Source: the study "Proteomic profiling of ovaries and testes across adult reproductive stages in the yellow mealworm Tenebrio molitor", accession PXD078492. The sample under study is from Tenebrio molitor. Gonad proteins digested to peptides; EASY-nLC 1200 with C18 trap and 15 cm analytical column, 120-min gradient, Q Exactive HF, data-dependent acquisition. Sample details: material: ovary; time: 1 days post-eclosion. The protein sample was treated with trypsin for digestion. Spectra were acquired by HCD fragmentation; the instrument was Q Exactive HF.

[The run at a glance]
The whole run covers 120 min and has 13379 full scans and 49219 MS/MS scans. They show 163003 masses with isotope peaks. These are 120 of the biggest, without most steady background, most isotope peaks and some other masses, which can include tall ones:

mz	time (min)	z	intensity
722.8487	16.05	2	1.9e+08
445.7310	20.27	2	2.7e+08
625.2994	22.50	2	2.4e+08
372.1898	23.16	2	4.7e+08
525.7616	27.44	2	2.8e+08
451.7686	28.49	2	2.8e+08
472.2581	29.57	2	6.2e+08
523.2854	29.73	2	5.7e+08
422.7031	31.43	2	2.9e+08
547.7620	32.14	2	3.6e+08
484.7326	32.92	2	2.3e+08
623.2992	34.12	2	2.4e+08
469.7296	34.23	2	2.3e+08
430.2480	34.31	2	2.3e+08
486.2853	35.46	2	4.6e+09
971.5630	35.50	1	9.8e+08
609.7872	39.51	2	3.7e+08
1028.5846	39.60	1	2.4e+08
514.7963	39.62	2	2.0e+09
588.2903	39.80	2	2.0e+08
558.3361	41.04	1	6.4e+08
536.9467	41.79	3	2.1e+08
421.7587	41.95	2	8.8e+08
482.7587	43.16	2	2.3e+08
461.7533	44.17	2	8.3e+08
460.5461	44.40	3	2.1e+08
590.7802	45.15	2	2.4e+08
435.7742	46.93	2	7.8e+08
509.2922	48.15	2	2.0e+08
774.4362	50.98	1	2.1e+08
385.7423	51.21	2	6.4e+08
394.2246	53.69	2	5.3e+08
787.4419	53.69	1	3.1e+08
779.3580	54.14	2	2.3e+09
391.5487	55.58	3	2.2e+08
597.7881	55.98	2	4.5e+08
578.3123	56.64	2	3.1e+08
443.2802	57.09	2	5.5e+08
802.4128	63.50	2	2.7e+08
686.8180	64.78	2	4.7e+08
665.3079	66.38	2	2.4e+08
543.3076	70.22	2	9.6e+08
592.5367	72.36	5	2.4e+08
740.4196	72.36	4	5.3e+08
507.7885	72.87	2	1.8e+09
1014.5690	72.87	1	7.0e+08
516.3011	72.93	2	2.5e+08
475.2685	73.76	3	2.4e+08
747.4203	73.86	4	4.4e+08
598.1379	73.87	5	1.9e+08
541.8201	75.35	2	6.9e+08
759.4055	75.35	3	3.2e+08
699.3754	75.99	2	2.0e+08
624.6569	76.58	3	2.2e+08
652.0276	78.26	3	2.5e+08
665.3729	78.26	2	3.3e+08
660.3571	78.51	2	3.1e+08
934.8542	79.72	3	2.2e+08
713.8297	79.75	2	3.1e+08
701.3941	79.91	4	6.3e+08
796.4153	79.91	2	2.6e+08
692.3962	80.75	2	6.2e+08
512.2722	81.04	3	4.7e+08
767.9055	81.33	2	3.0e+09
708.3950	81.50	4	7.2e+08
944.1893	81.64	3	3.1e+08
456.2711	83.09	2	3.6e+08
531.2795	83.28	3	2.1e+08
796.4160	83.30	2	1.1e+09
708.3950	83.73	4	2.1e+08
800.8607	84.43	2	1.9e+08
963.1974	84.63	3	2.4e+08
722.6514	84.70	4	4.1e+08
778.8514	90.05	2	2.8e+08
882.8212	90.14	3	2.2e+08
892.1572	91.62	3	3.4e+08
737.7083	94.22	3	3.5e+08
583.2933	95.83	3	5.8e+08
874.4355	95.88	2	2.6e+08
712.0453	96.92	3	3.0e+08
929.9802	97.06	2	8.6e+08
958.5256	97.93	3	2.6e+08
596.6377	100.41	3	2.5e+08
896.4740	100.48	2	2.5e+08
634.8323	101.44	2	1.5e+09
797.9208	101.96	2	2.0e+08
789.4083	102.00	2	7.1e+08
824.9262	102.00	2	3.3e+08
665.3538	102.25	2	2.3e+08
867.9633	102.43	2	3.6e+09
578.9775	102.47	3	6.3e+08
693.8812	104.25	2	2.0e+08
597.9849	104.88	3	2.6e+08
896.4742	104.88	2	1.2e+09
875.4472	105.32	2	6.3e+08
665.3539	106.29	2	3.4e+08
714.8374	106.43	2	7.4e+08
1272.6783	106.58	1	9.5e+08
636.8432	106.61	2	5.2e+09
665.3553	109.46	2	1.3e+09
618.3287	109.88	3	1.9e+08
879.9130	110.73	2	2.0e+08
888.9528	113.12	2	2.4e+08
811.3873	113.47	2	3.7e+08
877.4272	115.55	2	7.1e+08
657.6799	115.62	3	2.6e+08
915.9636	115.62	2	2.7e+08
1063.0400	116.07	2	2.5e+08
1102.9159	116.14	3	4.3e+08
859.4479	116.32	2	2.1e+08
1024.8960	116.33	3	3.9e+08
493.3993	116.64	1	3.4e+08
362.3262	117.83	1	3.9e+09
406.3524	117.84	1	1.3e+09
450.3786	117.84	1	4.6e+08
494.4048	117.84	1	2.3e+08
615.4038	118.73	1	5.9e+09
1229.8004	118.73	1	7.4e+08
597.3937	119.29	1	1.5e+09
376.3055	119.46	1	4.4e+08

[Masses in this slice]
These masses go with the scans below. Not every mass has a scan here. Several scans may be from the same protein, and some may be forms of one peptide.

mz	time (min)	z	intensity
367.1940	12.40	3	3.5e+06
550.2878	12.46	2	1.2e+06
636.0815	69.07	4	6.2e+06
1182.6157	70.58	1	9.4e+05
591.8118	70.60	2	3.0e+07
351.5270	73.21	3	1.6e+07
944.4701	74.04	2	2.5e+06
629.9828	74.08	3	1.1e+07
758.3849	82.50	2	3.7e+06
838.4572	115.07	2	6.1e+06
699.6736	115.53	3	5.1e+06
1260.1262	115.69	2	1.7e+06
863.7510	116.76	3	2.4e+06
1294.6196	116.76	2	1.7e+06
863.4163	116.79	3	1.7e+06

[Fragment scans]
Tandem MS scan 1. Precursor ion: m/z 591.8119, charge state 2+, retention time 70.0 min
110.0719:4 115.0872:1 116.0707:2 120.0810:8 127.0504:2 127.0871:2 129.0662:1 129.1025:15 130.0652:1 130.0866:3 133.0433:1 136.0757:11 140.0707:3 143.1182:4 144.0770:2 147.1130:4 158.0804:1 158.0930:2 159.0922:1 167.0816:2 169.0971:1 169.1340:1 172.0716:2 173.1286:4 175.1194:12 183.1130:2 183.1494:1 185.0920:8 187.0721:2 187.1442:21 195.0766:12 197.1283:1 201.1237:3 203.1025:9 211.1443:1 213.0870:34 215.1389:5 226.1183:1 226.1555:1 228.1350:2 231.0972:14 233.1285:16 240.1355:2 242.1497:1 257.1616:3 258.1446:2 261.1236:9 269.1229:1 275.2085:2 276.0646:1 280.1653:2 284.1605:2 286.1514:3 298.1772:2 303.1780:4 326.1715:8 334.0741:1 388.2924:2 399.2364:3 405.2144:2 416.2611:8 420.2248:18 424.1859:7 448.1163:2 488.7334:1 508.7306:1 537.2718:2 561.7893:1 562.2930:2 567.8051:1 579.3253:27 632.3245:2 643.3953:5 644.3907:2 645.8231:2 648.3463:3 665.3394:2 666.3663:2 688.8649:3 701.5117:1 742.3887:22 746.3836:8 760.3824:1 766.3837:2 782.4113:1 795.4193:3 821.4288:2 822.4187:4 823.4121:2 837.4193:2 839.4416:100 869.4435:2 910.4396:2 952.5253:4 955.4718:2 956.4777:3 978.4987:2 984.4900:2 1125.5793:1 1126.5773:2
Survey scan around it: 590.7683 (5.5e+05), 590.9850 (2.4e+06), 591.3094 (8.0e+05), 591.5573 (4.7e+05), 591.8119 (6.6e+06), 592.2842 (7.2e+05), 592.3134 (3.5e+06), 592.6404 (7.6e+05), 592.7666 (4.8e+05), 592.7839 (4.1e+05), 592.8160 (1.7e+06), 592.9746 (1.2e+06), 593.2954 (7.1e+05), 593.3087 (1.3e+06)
Possible sequences: {"ETIPYYLQR": "confident"}
Protein: glutathione transferase (GSTs2, A0A077D0C3)
Marked peaks: Y immonium at 136.08, y1-NH3 at 158.09, y1 at 175.12, int. IP-CO at 183.15, int. TI-CO at 187.14, int. TI-H2O at 197.13, a2 at 203.10, int. IP at 211.14, b2-H2O at 213.09, int. TI at 215.14, b2 at 231.10, int. PY-CO at 233.13, int. LQ at 242.15, int. PY at 261.12, y2-NH3 at 286.15, y2 at 303.18, b3-H2O at 326.17, y3-NH3 at 399.24, int. YLQ at 405.21, y3 at 416.26, y6++ at 420.22, int. PYY at 424.19, int. IPYY at 537.27, y4-NH3 at 562.29, y4 at 579.33, y5 at 742.39, y6-NH3 at 822.42, y6 at 839.44, y7 at 952.53

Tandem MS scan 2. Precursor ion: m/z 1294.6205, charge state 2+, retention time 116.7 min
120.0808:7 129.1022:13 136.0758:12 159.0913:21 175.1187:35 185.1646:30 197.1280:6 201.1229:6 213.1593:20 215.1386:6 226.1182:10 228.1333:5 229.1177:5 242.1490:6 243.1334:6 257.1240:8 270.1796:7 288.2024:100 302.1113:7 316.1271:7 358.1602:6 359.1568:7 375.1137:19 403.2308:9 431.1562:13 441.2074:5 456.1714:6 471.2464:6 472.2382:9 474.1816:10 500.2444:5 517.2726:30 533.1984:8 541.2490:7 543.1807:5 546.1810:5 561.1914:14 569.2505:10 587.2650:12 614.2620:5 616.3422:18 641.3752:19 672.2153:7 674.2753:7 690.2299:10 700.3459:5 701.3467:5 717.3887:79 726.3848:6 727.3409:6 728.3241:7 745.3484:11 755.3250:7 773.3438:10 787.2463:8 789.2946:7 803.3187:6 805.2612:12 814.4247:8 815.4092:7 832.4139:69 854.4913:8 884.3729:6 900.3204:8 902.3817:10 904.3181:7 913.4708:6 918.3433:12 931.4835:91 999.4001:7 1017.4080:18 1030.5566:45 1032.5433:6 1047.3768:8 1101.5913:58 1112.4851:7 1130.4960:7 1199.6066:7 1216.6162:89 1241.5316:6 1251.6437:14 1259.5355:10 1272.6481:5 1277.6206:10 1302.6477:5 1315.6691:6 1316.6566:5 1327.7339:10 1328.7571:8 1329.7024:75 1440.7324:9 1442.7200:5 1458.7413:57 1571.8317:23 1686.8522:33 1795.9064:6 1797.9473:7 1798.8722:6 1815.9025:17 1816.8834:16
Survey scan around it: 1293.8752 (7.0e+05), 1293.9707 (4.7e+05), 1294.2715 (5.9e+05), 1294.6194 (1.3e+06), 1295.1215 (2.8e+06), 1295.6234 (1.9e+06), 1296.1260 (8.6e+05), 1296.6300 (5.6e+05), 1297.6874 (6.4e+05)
Possible sequences: {"LVGSDDWEDLEIDAVVDTVNDLR": "confident"}
Protein: glutathione transferase (GSTs2, A0A077D0C3)
Marked peaks: W immonium at 159.09, y1 at 175.12, a2 at 185.16, int. TV at 201.12, b2 at 213.16, int. LE-CO at 215.14, int. DL at 229.12, int. LE at 243.13, b3 at 270.18, y2 at 288.20, int. DW at 302.11, int. WE at 316.13, int. EDL at 358.16, int. VGSD at 359.16, int. GSDD at 375.11, y3 at 403.23, int. DWE at 431.16, int. DLEI at 471.25, b5 at 472.24, y4-NH3 at 500.24, y4 at 517.27, int. DDWE at 546.18, b6-H2O at 569.25, b6 at 587.27, y5 at 616.34, y6 at 717.39, a7 at 745.35, b7-H2O at 755.33, b7 at 773.34, y7 at 832.41, b8-H2O at 884.37, b8 at 902.38, y8-H2O at 913.47, y8 at 931.48, b9-H2O at 999.40, b9 at 1017.41, y9 at 1030.56, y10 at 1101.59, b10-H2O at 1112.49, b10 at 1130.50, y11-NH3 at 1199.61, y11 at 1216.62, b11-H2O at 1241.53, b11 at 1259.54, y12 at 1329.70, y13-H2O at 1440.73, y13 at 1458.74, y14 at 1571.83, y15 at 1686.85, y16-NH3 at 1798.87, y16 at 1815.90

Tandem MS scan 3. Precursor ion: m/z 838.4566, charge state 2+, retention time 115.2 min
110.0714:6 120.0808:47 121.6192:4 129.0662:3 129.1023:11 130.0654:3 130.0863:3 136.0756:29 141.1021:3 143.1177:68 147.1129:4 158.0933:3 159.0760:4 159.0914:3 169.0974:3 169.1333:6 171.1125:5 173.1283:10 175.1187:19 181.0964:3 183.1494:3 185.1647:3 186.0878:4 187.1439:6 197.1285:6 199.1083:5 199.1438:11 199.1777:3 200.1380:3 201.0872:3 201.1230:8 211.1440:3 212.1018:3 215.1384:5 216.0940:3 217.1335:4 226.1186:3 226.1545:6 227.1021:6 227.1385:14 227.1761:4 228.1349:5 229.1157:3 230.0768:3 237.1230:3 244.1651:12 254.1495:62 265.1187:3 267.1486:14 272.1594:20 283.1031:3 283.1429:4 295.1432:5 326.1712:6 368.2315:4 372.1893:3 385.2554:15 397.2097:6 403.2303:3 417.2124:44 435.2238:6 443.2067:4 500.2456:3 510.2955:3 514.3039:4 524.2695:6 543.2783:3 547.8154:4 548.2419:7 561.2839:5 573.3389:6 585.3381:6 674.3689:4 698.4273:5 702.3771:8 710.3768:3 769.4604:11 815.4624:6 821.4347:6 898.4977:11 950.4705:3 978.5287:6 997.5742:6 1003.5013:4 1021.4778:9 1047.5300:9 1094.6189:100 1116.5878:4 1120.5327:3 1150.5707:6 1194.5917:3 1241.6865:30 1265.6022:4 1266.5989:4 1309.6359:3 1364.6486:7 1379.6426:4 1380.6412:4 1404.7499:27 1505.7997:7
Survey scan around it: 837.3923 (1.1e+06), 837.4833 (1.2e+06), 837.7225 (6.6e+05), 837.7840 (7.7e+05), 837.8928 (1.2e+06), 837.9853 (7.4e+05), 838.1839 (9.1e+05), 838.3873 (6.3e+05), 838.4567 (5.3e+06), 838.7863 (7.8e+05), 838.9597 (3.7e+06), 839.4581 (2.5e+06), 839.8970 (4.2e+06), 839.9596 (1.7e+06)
Possible sequences: {"[Carbamidomethyl]-LTYFPVEALAEPIR": "fairly confident"}
Protein: glutathione transferase (GSTs2, A0A077D0C3)
Marked peaks: F immonium at 120.08, Y immonium at 136.08, a1 at 143.12, y1-NH3 at 158.09, int. PV-CO at 169.13, b1 at 171.11, y1 at 175.12, int. PI-CO at 183.15, int. PV at 197.13, int. EP-CO at 199.11, int. EA at 201.09, int. PI at 211.14, int. EP at 227.10, int. TY-CO at 237.12, a2 at 244.17, b2-H2O at 254.15, int. TY at 265.12, b2 at 272.16, int. PVE at 326.17, y3-NH3 at 368.23, y3 at 385.26, int. PVEA at 397.21, b3-H2O at 417.21, b3 at 435.22, int. PVEAL at 510.30, y10++ at 547.82, y5 at 585.34, y7 at 769.46, y8 at 898.50, y9 at 997.57, y10 at 1094.62, y11 at 1241.69, y12 at 1404.75, y13 at 1505.80

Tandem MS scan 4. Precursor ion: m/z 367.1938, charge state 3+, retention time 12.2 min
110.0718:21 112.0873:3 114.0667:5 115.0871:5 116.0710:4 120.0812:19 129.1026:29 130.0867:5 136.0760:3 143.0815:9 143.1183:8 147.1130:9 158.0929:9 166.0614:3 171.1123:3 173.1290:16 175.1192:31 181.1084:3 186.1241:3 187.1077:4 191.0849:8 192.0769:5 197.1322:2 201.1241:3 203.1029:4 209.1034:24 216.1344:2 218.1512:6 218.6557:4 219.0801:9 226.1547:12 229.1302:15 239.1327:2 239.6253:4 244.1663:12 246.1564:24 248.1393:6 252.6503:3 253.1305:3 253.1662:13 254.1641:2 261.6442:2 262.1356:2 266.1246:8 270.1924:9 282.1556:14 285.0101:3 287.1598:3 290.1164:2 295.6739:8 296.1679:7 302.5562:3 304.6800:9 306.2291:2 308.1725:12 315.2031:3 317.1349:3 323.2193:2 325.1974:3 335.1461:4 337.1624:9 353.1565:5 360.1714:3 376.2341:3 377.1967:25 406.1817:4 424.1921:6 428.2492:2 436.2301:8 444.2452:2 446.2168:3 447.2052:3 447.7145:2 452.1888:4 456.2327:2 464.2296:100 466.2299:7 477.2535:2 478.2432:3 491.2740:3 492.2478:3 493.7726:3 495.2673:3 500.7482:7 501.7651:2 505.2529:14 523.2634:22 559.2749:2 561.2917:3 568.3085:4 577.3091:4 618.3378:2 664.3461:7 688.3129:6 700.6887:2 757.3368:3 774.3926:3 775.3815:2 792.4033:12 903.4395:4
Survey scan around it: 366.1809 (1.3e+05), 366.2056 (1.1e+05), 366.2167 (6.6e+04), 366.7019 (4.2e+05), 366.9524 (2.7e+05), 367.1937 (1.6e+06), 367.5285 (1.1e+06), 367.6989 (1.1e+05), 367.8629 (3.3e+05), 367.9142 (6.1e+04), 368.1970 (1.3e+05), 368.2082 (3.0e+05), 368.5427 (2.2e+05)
Possible sequences: {"VAHQSISMAR": "confident"}
Protein: glutathione transferase (GSTs2, A0A077D0C3)
Marked peaks: H immonium at 110.07, R-NH3 immonium at 112.09, a2 at 143.12, y1-NH3 at 158.09, b2 at 171.11, int. SI-CO at 173.13, y1 at 175.12, int. AH-CO at 181.11, int. SM-CO at 191.08, int. SI at 201.12, int. AH at 209.10, int. SM at 219.08, y2-NH3 at 229.13, y2 at 246.16, b5-H2O++ at 253.13, b5++ at 262.14, int. HQ at 266.12, int. SMA at 290.12, b3 at 308.17, int. HQS-H2O at 335.15, int. AHQ at 337.16, int. HQS at 353.16, y3-NH3 at 360.17, y3 at 377.20, int. AHQS at 424.19, b4 at 436.23, y4-H2O at 446.22, y4-NH3 at 447.21, y8-H2O++ at 456.23, y4 at 464.23, a5 at 495.27, b5-H2O at 505.25, b5 at 523.26, y5 at 577.31, b6-H2O at 618.34, y6 at 664.35, y7-H2O at 774.39, y7-NH3 at 775.38, y7 at 792.40

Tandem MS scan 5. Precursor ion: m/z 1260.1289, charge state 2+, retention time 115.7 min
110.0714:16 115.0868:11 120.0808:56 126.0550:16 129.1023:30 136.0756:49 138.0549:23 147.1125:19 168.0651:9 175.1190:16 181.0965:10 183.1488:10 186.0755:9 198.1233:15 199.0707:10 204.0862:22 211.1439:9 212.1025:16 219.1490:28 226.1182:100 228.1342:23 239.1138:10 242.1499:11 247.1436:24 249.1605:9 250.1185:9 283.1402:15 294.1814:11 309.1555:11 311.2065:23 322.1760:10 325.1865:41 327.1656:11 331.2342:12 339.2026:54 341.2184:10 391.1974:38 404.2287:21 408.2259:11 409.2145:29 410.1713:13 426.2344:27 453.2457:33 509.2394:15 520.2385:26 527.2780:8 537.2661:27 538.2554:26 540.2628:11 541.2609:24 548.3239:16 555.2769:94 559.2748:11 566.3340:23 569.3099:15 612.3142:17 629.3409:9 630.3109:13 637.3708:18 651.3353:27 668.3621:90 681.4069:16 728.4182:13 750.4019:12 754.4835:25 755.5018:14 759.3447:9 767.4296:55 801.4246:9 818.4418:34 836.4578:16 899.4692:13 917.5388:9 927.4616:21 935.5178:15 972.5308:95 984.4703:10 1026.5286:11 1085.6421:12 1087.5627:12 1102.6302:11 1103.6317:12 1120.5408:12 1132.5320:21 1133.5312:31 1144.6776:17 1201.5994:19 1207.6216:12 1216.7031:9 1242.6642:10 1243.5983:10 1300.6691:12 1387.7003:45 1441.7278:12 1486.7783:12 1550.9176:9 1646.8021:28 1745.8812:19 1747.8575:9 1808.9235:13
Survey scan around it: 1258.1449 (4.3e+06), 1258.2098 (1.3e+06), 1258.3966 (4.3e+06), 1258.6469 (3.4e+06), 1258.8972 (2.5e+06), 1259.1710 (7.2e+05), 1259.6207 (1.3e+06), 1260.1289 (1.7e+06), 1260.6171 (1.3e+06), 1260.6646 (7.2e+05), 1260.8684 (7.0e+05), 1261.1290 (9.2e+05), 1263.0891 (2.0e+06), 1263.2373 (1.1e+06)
Possible sequences: {"YLNYMC[Carbamidomethyl]GGNDIIANYPNLVALK as its M+3 isotope": "tentative"}
Protein: glutathione transferase (GSTs2, A0A077D0C3), if the peptide is right
Marked peaks: y1-H2O at 129.10, Y immonium at 136.08, y1 at 147.11, a2 at 249.16, y3 at 331.23, b3 at 391.20, y7 at 754.48, y16++ at 836.46, y8 at 917.54, y10 at 1102.63, y10 13C at 1103.63, y20++ at 1120.54

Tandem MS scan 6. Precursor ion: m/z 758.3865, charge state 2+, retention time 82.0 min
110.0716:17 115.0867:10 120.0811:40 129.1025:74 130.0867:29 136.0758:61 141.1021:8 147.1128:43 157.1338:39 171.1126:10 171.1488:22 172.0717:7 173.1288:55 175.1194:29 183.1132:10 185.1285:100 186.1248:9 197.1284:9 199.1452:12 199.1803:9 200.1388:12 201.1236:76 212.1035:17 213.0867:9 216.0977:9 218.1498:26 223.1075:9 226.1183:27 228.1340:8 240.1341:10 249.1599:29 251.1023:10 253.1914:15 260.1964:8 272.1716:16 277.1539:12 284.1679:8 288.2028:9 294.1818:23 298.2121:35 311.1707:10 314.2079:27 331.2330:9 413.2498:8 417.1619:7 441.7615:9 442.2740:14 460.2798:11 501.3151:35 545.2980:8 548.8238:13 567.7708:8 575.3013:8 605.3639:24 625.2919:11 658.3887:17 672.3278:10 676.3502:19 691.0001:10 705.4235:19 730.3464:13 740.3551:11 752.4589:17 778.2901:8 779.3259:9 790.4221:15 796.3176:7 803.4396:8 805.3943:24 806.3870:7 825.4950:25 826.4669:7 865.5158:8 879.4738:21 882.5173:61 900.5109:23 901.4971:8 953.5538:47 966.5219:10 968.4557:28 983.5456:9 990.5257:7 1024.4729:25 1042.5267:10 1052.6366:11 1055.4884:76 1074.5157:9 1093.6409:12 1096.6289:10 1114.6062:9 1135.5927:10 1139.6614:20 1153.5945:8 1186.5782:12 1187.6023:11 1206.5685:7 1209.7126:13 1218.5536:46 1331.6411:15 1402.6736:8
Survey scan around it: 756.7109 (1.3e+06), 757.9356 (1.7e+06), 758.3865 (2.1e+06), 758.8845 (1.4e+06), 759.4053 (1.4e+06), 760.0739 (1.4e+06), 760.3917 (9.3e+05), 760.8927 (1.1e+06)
Possible sequences: {"IALYSYETDEAIK": "confident"}
Protein: glutathione transferase (GSTs2, A0A077D0C3)
Marked peaks: y1-H2O at 129.10, y1-NH3 at 130.09, Y immonium at 136.08, y1 at 147.11, a2 at 157.13, b2 at 185.13, y2 at 260.20, b3 at 298.21, y3-NH3 at 314.21, y3 at 331.23, int. TDEA at 417.16, y4 at 460.28, y5 at 575.30, y6 at 676.35, y7 at 805.39, y8 at 968.46, y9 at 1055.49, y10 at 1218.55, y11 at 1331.64, y12 at 1402.67

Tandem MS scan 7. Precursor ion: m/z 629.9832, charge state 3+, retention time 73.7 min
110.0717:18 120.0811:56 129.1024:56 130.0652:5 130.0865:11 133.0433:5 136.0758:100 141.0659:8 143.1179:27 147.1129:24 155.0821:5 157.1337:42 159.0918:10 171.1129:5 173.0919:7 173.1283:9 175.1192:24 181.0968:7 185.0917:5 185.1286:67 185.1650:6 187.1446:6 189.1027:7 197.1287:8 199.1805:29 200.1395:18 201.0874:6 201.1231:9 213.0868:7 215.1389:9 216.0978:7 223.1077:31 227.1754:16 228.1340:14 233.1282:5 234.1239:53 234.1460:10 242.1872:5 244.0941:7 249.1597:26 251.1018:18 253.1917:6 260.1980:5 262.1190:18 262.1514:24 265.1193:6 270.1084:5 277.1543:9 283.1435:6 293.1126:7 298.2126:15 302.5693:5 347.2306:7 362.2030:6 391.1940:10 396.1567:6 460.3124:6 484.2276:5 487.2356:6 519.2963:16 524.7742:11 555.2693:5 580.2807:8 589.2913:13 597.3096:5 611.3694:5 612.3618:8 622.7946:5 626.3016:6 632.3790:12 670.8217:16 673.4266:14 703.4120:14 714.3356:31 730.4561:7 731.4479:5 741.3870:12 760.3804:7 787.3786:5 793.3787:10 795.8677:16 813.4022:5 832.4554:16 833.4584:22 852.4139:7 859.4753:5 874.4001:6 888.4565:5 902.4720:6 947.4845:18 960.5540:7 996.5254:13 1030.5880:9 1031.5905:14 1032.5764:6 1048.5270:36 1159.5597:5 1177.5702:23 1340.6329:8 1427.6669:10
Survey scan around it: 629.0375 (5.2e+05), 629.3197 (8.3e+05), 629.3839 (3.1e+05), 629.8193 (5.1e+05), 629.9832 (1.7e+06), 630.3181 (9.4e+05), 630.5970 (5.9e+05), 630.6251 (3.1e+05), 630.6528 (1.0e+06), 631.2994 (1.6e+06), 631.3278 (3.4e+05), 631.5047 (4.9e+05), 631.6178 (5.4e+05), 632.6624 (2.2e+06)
Against scan 6, this peptide measures about 372.17 Da heavier. Shared peaks include that scan's b2 and b3. Moved by the same mass: that scan's y2 to 632.38 (y5 here), y3 to 703.41 (y6 here), y4 to 832.46 (y7 here), y5 to 947.48 (y8 here), y6 to 1048.53 (y9 here).
Possible sequences: {"IALYSYETDEAIKESR": "confident"}
Protein: glutathione transferase (GSTs2, A0A077D0C3)
Marked peaks: Y immonium at 136.08, a2 at 157.13, y1 at 175.12, b2 at 185.13, y2 at 262.15, b3 at 298.21, y3 at 391.19, y9++ at 524.77, y10-H2O++ at 580.28, y10++ at 589.29, y5 at 632.38, y11++ at 670.82, y6 at 703.41, y12++ at 714.34, y13++ at 795.87, y7 at 832.46, y14++ at 852.41, y8 at 947.48, y9 at 1048.53, y10-H2O at 1159.56, y10 at 1177.57, y11 at 1340.63, y12 at 1427.67

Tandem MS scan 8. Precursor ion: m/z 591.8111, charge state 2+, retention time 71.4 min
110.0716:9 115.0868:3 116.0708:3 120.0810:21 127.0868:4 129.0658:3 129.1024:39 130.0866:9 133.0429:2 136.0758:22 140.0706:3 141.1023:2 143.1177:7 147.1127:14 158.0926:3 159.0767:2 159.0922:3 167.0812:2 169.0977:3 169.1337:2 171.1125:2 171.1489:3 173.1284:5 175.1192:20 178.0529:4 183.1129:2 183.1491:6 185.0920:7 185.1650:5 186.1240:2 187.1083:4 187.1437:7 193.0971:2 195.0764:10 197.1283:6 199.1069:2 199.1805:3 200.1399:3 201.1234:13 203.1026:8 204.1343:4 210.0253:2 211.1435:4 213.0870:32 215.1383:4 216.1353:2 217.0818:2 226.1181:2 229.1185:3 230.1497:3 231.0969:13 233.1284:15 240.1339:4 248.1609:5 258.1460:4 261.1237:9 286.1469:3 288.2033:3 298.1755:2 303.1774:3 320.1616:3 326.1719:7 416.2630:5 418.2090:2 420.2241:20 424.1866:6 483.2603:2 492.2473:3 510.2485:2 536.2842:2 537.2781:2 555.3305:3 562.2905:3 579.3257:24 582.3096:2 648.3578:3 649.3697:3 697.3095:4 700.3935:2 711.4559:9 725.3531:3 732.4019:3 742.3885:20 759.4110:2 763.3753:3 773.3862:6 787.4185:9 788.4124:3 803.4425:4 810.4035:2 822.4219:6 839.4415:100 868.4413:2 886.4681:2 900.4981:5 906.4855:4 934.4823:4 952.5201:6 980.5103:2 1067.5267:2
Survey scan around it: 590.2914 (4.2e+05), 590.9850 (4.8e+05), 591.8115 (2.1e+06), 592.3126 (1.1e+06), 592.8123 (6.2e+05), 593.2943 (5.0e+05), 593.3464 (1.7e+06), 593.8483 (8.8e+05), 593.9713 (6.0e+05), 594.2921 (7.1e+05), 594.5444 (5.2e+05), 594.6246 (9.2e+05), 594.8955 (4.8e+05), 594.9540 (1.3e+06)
Same precursor as scan 1. Recurring here: that scan's y1, y2, y3, y4, y5, y6, y6++ and y7.
Possible sequences: {"ETIPYYLQR": "confident"}
Protein: glutathione transferase (GSTs2, A0A077D0C3)
Marked peaks: Y immonium at 136.08, y1-NH3 at 158.09, y1 at 175.12, int. IP-CO at 183.15, int. TI-CO at 187.14, int. TI-H2O at 197.13, a2 at 203.10, int. IP at 211.14, b2-H2O at 213.09, int. TI at 215.14, b2 at 231.10, int. PY-CO at 233.13, int. PY at 261.12, y2 at 303.18, b3-H2O at 326.17, y3 at 416.26, y6++ at 420.22, int. PYY at 424.19, y4 at 579.33, y5 at 742.39, y6-NH3 at 822.42, y6 at 839.44, y7 at 952.52

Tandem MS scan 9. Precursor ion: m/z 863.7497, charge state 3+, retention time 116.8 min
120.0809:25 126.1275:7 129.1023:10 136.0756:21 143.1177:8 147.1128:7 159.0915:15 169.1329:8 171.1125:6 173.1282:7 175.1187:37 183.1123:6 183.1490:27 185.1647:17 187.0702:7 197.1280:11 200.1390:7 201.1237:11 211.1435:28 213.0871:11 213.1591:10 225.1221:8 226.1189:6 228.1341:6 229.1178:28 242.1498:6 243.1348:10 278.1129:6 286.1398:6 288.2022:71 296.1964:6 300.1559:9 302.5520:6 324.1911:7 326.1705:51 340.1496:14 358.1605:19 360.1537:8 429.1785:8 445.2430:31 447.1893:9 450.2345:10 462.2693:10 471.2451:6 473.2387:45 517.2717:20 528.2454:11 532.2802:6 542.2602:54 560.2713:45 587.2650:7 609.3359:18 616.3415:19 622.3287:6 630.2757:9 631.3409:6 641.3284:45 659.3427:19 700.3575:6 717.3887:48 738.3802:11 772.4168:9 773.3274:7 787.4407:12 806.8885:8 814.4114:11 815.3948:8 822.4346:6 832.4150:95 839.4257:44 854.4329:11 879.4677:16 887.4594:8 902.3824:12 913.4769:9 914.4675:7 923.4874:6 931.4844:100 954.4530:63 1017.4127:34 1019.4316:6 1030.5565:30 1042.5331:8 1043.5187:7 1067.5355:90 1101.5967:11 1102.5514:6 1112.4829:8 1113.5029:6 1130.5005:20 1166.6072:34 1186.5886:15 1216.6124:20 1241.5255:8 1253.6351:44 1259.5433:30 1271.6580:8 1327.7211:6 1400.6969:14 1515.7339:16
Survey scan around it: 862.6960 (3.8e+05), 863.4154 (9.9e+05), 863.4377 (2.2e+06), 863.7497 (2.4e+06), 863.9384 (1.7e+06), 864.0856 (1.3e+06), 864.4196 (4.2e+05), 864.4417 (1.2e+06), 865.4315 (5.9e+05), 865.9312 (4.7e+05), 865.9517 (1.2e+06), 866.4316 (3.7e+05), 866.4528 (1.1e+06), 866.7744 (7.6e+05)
Possible sequences: {"LVGSDDWEDLEIDAVVDTVNDLR as its M+1 isotope": "confident"}
Protein: glutathione transferase (GSTs2, A0A077D0C3)
Marked peaks: W immonium at 159.09, y1 at 175.12, a2 at 185.16, b2 at 213.16, int. DAV at 286.14, y2 at 288.20, int. IDA at 300.16, int. EDL-H2O at 340.15, int. EDL at 358.16, int. DLEI at 471.25, y4 at 517.27, b6 at 587.27, y5 at 616.34, y6-NH3 at 700.36, y6 at 717.39, y7-H2O at 814.41, y7-NH3 at 815.39, y7 at 832.42, b8 at 902.38, y8-H2O at 913.48, y8 at 931.48, b9 at 1017.41, y9 at 1030.56, y10 at 1101.60, b10-H2O at 1112.48, b10 at 1130.50, y11 at 1216.61, b11-H2O at 1241.53, b11 at 1259.54

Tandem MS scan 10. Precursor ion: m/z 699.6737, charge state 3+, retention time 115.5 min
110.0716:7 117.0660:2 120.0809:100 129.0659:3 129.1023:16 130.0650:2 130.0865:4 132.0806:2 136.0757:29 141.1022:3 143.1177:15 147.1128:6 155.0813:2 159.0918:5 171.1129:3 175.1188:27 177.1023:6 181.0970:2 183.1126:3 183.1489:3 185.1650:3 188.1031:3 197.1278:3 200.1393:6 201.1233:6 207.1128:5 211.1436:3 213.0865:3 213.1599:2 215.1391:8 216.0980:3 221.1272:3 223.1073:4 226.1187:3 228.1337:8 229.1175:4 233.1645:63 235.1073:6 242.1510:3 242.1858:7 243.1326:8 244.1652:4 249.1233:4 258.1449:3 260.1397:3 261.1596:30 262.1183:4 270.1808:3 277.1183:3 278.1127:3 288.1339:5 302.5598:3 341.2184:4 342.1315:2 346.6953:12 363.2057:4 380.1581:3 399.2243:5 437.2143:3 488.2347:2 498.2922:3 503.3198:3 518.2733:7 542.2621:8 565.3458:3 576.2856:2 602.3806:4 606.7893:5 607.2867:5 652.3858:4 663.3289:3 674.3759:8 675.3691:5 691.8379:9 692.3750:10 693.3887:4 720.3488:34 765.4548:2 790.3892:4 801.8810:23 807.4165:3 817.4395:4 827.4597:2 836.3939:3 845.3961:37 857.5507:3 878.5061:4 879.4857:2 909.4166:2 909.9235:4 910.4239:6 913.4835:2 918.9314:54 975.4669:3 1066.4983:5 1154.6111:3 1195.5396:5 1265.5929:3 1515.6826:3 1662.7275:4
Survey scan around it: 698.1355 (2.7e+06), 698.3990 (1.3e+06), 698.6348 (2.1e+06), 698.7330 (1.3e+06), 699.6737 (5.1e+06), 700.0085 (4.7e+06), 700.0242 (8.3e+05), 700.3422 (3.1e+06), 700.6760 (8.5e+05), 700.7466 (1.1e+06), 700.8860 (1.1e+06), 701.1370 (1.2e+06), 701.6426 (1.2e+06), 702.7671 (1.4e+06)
Possible sequences: {"FLFSYGGIEFEDVRFDR": "confident"}
Protein: glutathione transferase (GSTs2, A0A077D0C3)
Marked peaks: F immonium at 120.08, Y immonium at 136.08, int. GI-CO at 143.12, int. GI at 171.11, y1 at 175.12, int. FS-CO at 207.11, int. IE-CO at 215.14, int. GGI at 228.13, a2 at 233.16, int. FS at 235.11, int. IE at 243.13, int. EF-CO at 249.12, b2 at 261.16, int. EF at 277.12, int. YGG at 278.11, y5++ at 346.70, y3 at 437.21, int. DVRF at 518.27, y8++ at 542.26, y4-NH3 at 576.29, y9++ at 606.79, y9++ 13C at 607.29, y10++ at 663.33, y5-H2O at 674.38, y11++ at 691.84, y12++ at 720.35, y6-NH3 at 790.39, y13++ at 801.88, y6 at 807.42, y14-H2O++ at 836.39, y14++ at 845.40, y15-H2O++ at 909.92, y15-NH3++ at 910.42, y15++ at 918.93, y16++ at 975.47, y8-NH3 at 1066.50, y9-NH3 at 1195.54

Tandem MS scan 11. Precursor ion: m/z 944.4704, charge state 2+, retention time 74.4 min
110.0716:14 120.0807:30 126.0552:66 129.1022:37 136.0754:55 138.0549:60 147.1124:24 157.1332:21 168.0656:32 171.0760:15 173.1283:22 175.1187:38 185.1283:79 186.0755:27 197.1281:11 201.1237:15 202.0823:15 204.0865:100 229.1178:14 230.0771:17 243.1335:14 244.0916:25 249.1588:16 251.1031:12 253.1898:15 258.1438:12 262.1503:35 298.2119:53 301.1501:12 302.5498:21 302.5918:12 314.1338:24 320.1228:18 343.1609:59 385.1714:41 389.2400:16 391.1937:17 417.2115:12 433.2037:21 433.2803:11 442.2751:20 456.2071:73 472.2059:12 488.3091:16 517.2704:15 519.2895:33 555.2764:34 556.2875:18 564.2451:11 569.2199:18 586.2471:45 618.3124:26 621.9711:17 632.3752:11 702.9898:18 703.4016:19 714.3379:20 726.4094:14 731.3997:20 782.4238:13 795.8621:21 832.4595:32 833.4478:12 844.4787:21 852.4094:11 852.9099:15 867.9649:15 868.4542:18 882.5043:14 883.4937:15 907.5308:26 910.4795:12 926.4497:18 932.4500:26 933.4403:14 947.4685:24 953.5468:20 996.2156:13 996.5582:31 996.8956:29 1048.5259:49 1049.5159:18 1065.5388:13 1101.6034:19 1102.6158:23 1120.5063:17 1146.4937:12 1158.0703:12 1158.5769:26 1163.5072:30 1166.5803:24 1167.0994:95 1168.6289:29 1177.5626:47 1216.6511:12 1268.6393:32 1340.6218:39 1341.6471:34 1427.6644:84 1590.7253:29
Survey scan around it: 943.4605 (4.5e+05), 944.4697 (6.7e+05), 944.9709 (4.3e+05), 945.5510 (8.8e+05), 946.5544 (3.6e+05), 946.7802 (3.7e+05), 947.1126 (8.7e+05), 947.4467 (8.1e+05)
The same neutral mass as scan 7, at another charge. Shared peaks include scan 7's y8, y9, y10, y11, y12, y12++, y13++ and y14++.
Possible sequences: {"IALYSYETDEAIKESR": "confident"}
Protein: glutathione transferase (GSTs2, A0A077D0C3)
Marked peaks: Y immonium at 136.08, a2 at 157.13, y1 at 175.12, b2 at 185.13, y2 at 262.15, b3 at 298.21, y3 at 391.19, y4 at 519.29, y5 at 632.38, y6 at 703.40, y12++ at 714.34, y13++ at 795.86, y7 at 832.46, y14++ at 852.41, y14++ 13C at 852.91, y8 at 947.47, y9 at 1048.53, y10 at 1177.56, y11 at 1340.62, y12 at 1427.66, y13 at 1590.73

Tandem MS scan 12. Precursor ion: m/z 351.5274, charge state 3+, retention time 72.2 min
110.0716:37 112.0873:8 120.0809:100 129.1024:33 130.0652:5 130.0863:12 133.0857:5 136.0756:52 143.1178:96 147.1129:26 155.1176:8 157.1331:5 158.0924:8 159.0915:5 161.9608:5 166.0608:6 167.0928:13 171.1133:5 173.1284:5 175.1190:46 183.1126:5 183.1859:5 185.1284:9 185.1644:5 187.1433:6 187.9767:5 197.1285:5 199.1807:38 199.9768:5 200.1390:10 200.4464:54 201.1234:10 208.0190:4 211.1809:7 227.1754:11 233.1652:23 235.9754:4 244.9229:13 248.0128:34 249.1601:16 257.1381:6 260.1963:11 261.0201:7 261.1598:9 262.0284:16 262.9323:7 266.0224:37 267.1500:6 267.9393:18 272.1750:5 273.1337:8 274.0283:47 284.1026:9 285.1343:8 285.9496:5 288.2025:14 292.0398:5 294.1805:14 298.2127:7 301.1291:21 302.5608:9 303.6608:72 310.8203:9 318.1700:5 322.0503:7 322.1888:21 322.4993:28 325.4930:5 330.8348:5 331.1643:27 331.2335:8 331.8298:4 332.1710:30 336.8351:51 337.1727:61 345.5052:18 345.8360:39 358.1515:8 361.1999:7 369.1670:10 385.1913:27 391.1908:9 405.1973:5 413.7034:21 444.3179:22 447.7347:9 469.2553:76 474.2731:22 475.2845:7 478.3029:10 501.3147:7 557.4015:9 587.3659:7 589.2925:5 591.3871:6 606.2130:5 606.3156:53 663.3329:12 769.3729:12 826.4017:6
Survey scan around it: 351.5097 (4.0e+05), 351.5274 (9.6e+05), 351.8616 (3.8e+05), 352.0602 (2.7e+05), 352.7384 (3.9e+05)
Possible sequences: not identified

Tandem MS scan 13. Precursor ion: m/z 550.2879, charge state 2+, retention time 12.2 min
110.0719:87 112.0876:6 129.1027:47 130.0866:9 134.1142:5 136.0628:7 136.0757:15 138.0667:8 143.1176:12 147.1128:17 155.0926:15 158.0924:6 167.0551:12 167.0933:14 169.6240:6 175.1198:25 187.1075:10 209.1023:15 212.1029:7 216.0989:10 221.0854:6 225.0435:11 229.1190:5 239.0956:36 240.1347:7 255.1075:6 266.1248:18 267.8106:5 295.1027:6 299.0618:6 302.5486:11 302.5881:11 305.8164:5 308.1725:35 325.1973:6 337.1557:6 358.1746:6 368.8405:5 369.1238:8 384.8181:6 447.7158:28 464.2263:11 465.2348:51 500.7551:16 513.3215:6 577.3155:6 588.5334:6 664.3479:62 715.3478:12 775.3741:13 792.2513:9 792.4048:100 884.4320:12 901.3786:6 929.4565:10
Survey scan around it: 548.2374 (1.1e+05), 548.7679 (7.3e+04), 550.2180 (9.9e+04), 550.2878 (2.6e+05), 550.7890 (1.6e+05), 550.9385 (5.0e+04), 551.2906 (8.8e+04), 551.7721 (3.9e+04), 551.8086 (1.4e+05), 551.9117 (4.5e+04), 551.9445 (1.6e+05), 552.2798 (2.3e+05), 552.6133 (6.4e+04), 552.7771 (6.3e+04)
The same neutral mass as scan 4, at another charge and at about the same time. Recurring here: scan 4's b3, y1, y4, y5, y6 and y7.
Possible sequences: {"VAHQSISMAR": "confident"}
Protein: glutathione transferase (GSTs2, A0A077D0C3)
Marked peaks: H immonium at 110.07, R-NH3 immonium at 112.09, a2 at 143.12, y1-NH3 at 158.09, y1 at 175.12, int. AH at 209.10, int. QS at 216.10, int. HQ at 266.12, b3 at 308.17, y4 at 464.23, y8++ at 465.23, y9++ at 500.76, y5 at 577.32, y6 at 664.35, y7-NH3 at 775.37, y7 at 792.40, y8 at 929.46

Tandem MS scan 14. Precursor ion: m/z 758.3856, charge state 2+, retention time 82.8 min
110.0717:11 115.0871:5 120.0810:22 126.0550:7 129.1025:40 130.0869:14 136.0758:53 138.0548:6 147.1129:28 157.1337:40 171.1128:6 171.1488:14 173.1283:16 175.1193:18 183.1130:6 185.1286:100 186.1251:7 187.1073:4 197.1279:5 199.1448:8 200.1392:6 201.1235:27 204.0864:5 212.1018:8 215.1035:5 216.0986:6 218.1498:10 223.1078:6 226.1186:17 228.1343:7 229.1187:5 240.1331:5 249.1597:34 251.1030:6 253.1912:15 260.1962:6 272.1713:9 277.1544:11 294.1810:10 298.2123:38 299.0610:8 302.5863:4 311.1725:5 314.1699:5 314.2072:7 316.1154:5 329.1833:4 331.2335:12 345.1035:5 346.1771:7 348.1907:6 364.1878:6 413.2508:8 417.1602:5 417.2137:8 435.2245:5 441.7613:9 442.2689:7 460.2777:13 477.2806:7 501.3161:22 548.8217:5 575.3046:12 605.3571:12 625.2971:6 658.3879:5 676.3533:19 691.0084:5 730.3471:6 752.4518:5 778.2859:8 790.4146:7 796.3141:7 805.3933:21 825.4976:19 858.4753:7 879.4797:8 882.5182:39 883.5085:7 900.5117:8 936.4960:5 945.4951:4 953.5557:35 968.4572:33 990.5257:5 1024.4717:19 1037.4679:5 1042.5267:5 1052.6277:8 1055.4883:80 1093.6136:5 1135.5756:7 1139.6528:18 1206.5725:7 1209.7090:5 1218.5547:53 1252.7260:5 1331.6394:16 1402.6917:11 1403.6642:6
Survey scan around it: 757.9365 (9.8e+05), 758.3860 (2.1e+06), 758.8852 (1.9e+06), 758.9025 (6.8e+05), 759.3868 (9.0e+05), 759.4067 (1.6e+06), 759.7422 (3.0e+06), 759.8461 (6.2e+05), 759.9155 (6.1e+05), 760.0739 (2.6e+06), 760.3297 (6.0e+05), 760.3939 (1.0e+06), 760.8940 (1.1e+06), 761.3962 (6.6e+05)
The same precursor as scan 6. Recurring here: that scan's y4, y5, y6, y7, y8, y9, y10 and y11.
Possible sequences: {"IALYSYETDEAIK": "confident"}
Protein: glutathione transferase (GSTs2, A0A077D0C3)
Marked peaks: y1-H2O at 129.10, y1-NH3 at 130.09, Y immonium at 136.08, y1 at 147.11, a2 at 157.13, b2 at 185.13, int. YS-CO at 223.11, int. LY-CO at 249.16, int. YS at 251.10, y2 at 260.20, int. LY at 277.15, b3 at 298.21, int. EAI at 314.17, y3-NH3 at 314.21, int. DEA at 316.12, y3 at 331.23, int. LYS-H2O at 346.18, int. ALY at 348.19, int. LYS at 364.19, int. TDEA at 417.16, int. ALYS at 435.22, y4-H2O at 442.27, y4 at 460.28, y5 at 575.30, y6 at 676.35, y7 at 805.39, y8 at 968.46, y9 at 1055.49, y10 at 1218.55, y11 at 1331.64

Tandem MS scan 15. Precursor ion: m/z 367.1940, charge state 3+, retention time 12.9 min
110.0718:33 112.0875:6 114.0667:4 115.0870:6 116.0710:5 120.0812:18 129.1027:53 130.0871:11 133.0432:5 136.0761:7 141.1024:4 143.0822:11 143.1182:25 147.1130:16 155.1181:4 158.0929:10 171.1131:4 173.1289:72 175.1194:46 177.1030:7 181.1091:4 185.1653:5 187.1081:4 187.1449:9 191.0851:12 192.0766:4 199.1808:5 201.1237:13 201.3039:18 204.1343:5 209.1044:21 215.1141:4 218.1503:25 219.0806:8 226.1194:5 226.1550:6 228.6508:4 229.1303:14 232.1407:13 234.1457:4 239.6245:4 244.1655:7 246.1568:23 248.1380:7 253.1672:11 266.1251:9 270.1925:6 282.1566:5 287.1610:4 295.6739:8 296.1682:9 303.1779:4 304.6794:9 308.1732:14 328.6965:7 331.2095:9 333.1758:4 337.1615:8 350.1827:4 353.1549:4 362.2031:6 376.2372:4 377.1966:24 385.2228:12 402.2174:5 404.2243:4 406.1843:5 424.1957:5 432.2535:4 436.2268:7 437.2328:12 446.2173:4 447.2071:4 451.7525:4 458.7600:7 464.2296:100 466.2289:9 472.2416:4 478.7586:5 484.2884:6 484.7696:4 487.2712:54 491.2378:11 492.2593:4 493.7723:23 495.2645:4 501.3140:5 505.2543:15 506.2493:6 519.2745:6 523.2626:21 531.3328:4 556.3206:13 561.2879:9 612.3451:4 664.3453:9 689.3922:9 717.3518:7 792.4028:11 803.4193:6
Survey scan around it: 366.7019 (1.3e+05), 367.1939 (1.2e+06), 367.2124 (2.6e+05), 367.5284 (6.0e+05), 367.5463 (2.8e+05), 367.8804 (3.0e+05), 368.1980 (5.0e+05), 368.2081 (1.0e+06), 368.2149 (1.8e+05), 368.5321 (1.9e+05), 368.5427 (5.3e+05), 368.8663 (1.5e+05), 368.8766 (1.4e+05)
Same precursor as scan 4. Recurring here: that scan's b4, b5, y1, y2, y3, y4, y6 and y7.
Possible sequences: {"VAHQSISMAR": "confident"}
Protein: glutathione transferase (GSTs2, A0A077D0C3)
Marked peaks: H immonium at 110.07, R-NH3 immonium at 112.09, a2 at 143.12, y1-NH3 at 158.09, b2 at 171.11, y1 at 175.12, y2-NH3 at 229.13, y2 at 246.16, b3 at 308.17, int. AHQ at 337.16, int. HQS at 353.15, y3 at 377.20, int. AHQS at 424.20, b4 at 436.23, y4-H2O at 446.22, y4-NH3 at 447.21, y4 at 464.23, a5 at 495.26, b5-H2O at 505.25, b5 at 523.26, y6 at 664.35, y7 at 792.40

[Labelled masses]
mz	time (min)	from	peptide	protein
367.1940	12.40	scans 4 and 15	VAHQSISMAR	GSTs2
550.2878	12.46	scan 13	VAHQSISMAR	GSTs2
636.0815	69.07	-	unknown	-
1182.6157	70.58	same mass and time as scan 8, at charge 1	ETIPYYLQR	GSTs2
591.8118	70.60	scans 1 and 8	ETIPYYLQR	GSTs2
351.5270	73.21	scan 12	unknown	-
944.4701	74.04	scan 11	IALYSYETDEAIKESR	GSTs2
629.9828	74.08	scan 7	IALYSYETDEAIKESR	GSTs2
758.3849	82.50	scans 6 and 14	IALYSYETDEAIK	GSTs2
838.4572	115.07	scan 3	[Carbamidomethyl]-LTYFPVEALAEPIR	GSTs2
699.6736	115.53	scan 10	FLFSYGGIEFEDVRFDR	GSTs2
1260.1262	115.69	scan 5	YLNYMC[Carbamidomethyl]GGNDIIANYPNLVALK as its M+3 isotope (uncertain)	GSTs2, if the peptide is right
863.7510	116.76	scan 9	LVGSDDWEDLEIDAVVDTVNDLR as its M+1 isotope	GSTs2
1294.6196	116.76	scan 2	LVGSDDWEDLEIDAVVDTVNDLR	GSTs2
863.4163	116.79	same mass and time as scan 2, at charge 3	LVGSDDWEDLEIDAVVDTVNDLR	GSTs2

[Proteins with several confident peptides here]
- Scans 1, 2, 3, 4, 6, 7, 8, 9, 10, 11, 13, 14 and 15: 7 peptides of glutathione transferase (GSTs2, A0A077D0C3). These scans cover residues 7-37, 61-70, 78-100, 103-118 and 125-133 of its 205 residues. Scan 5 may belong here too.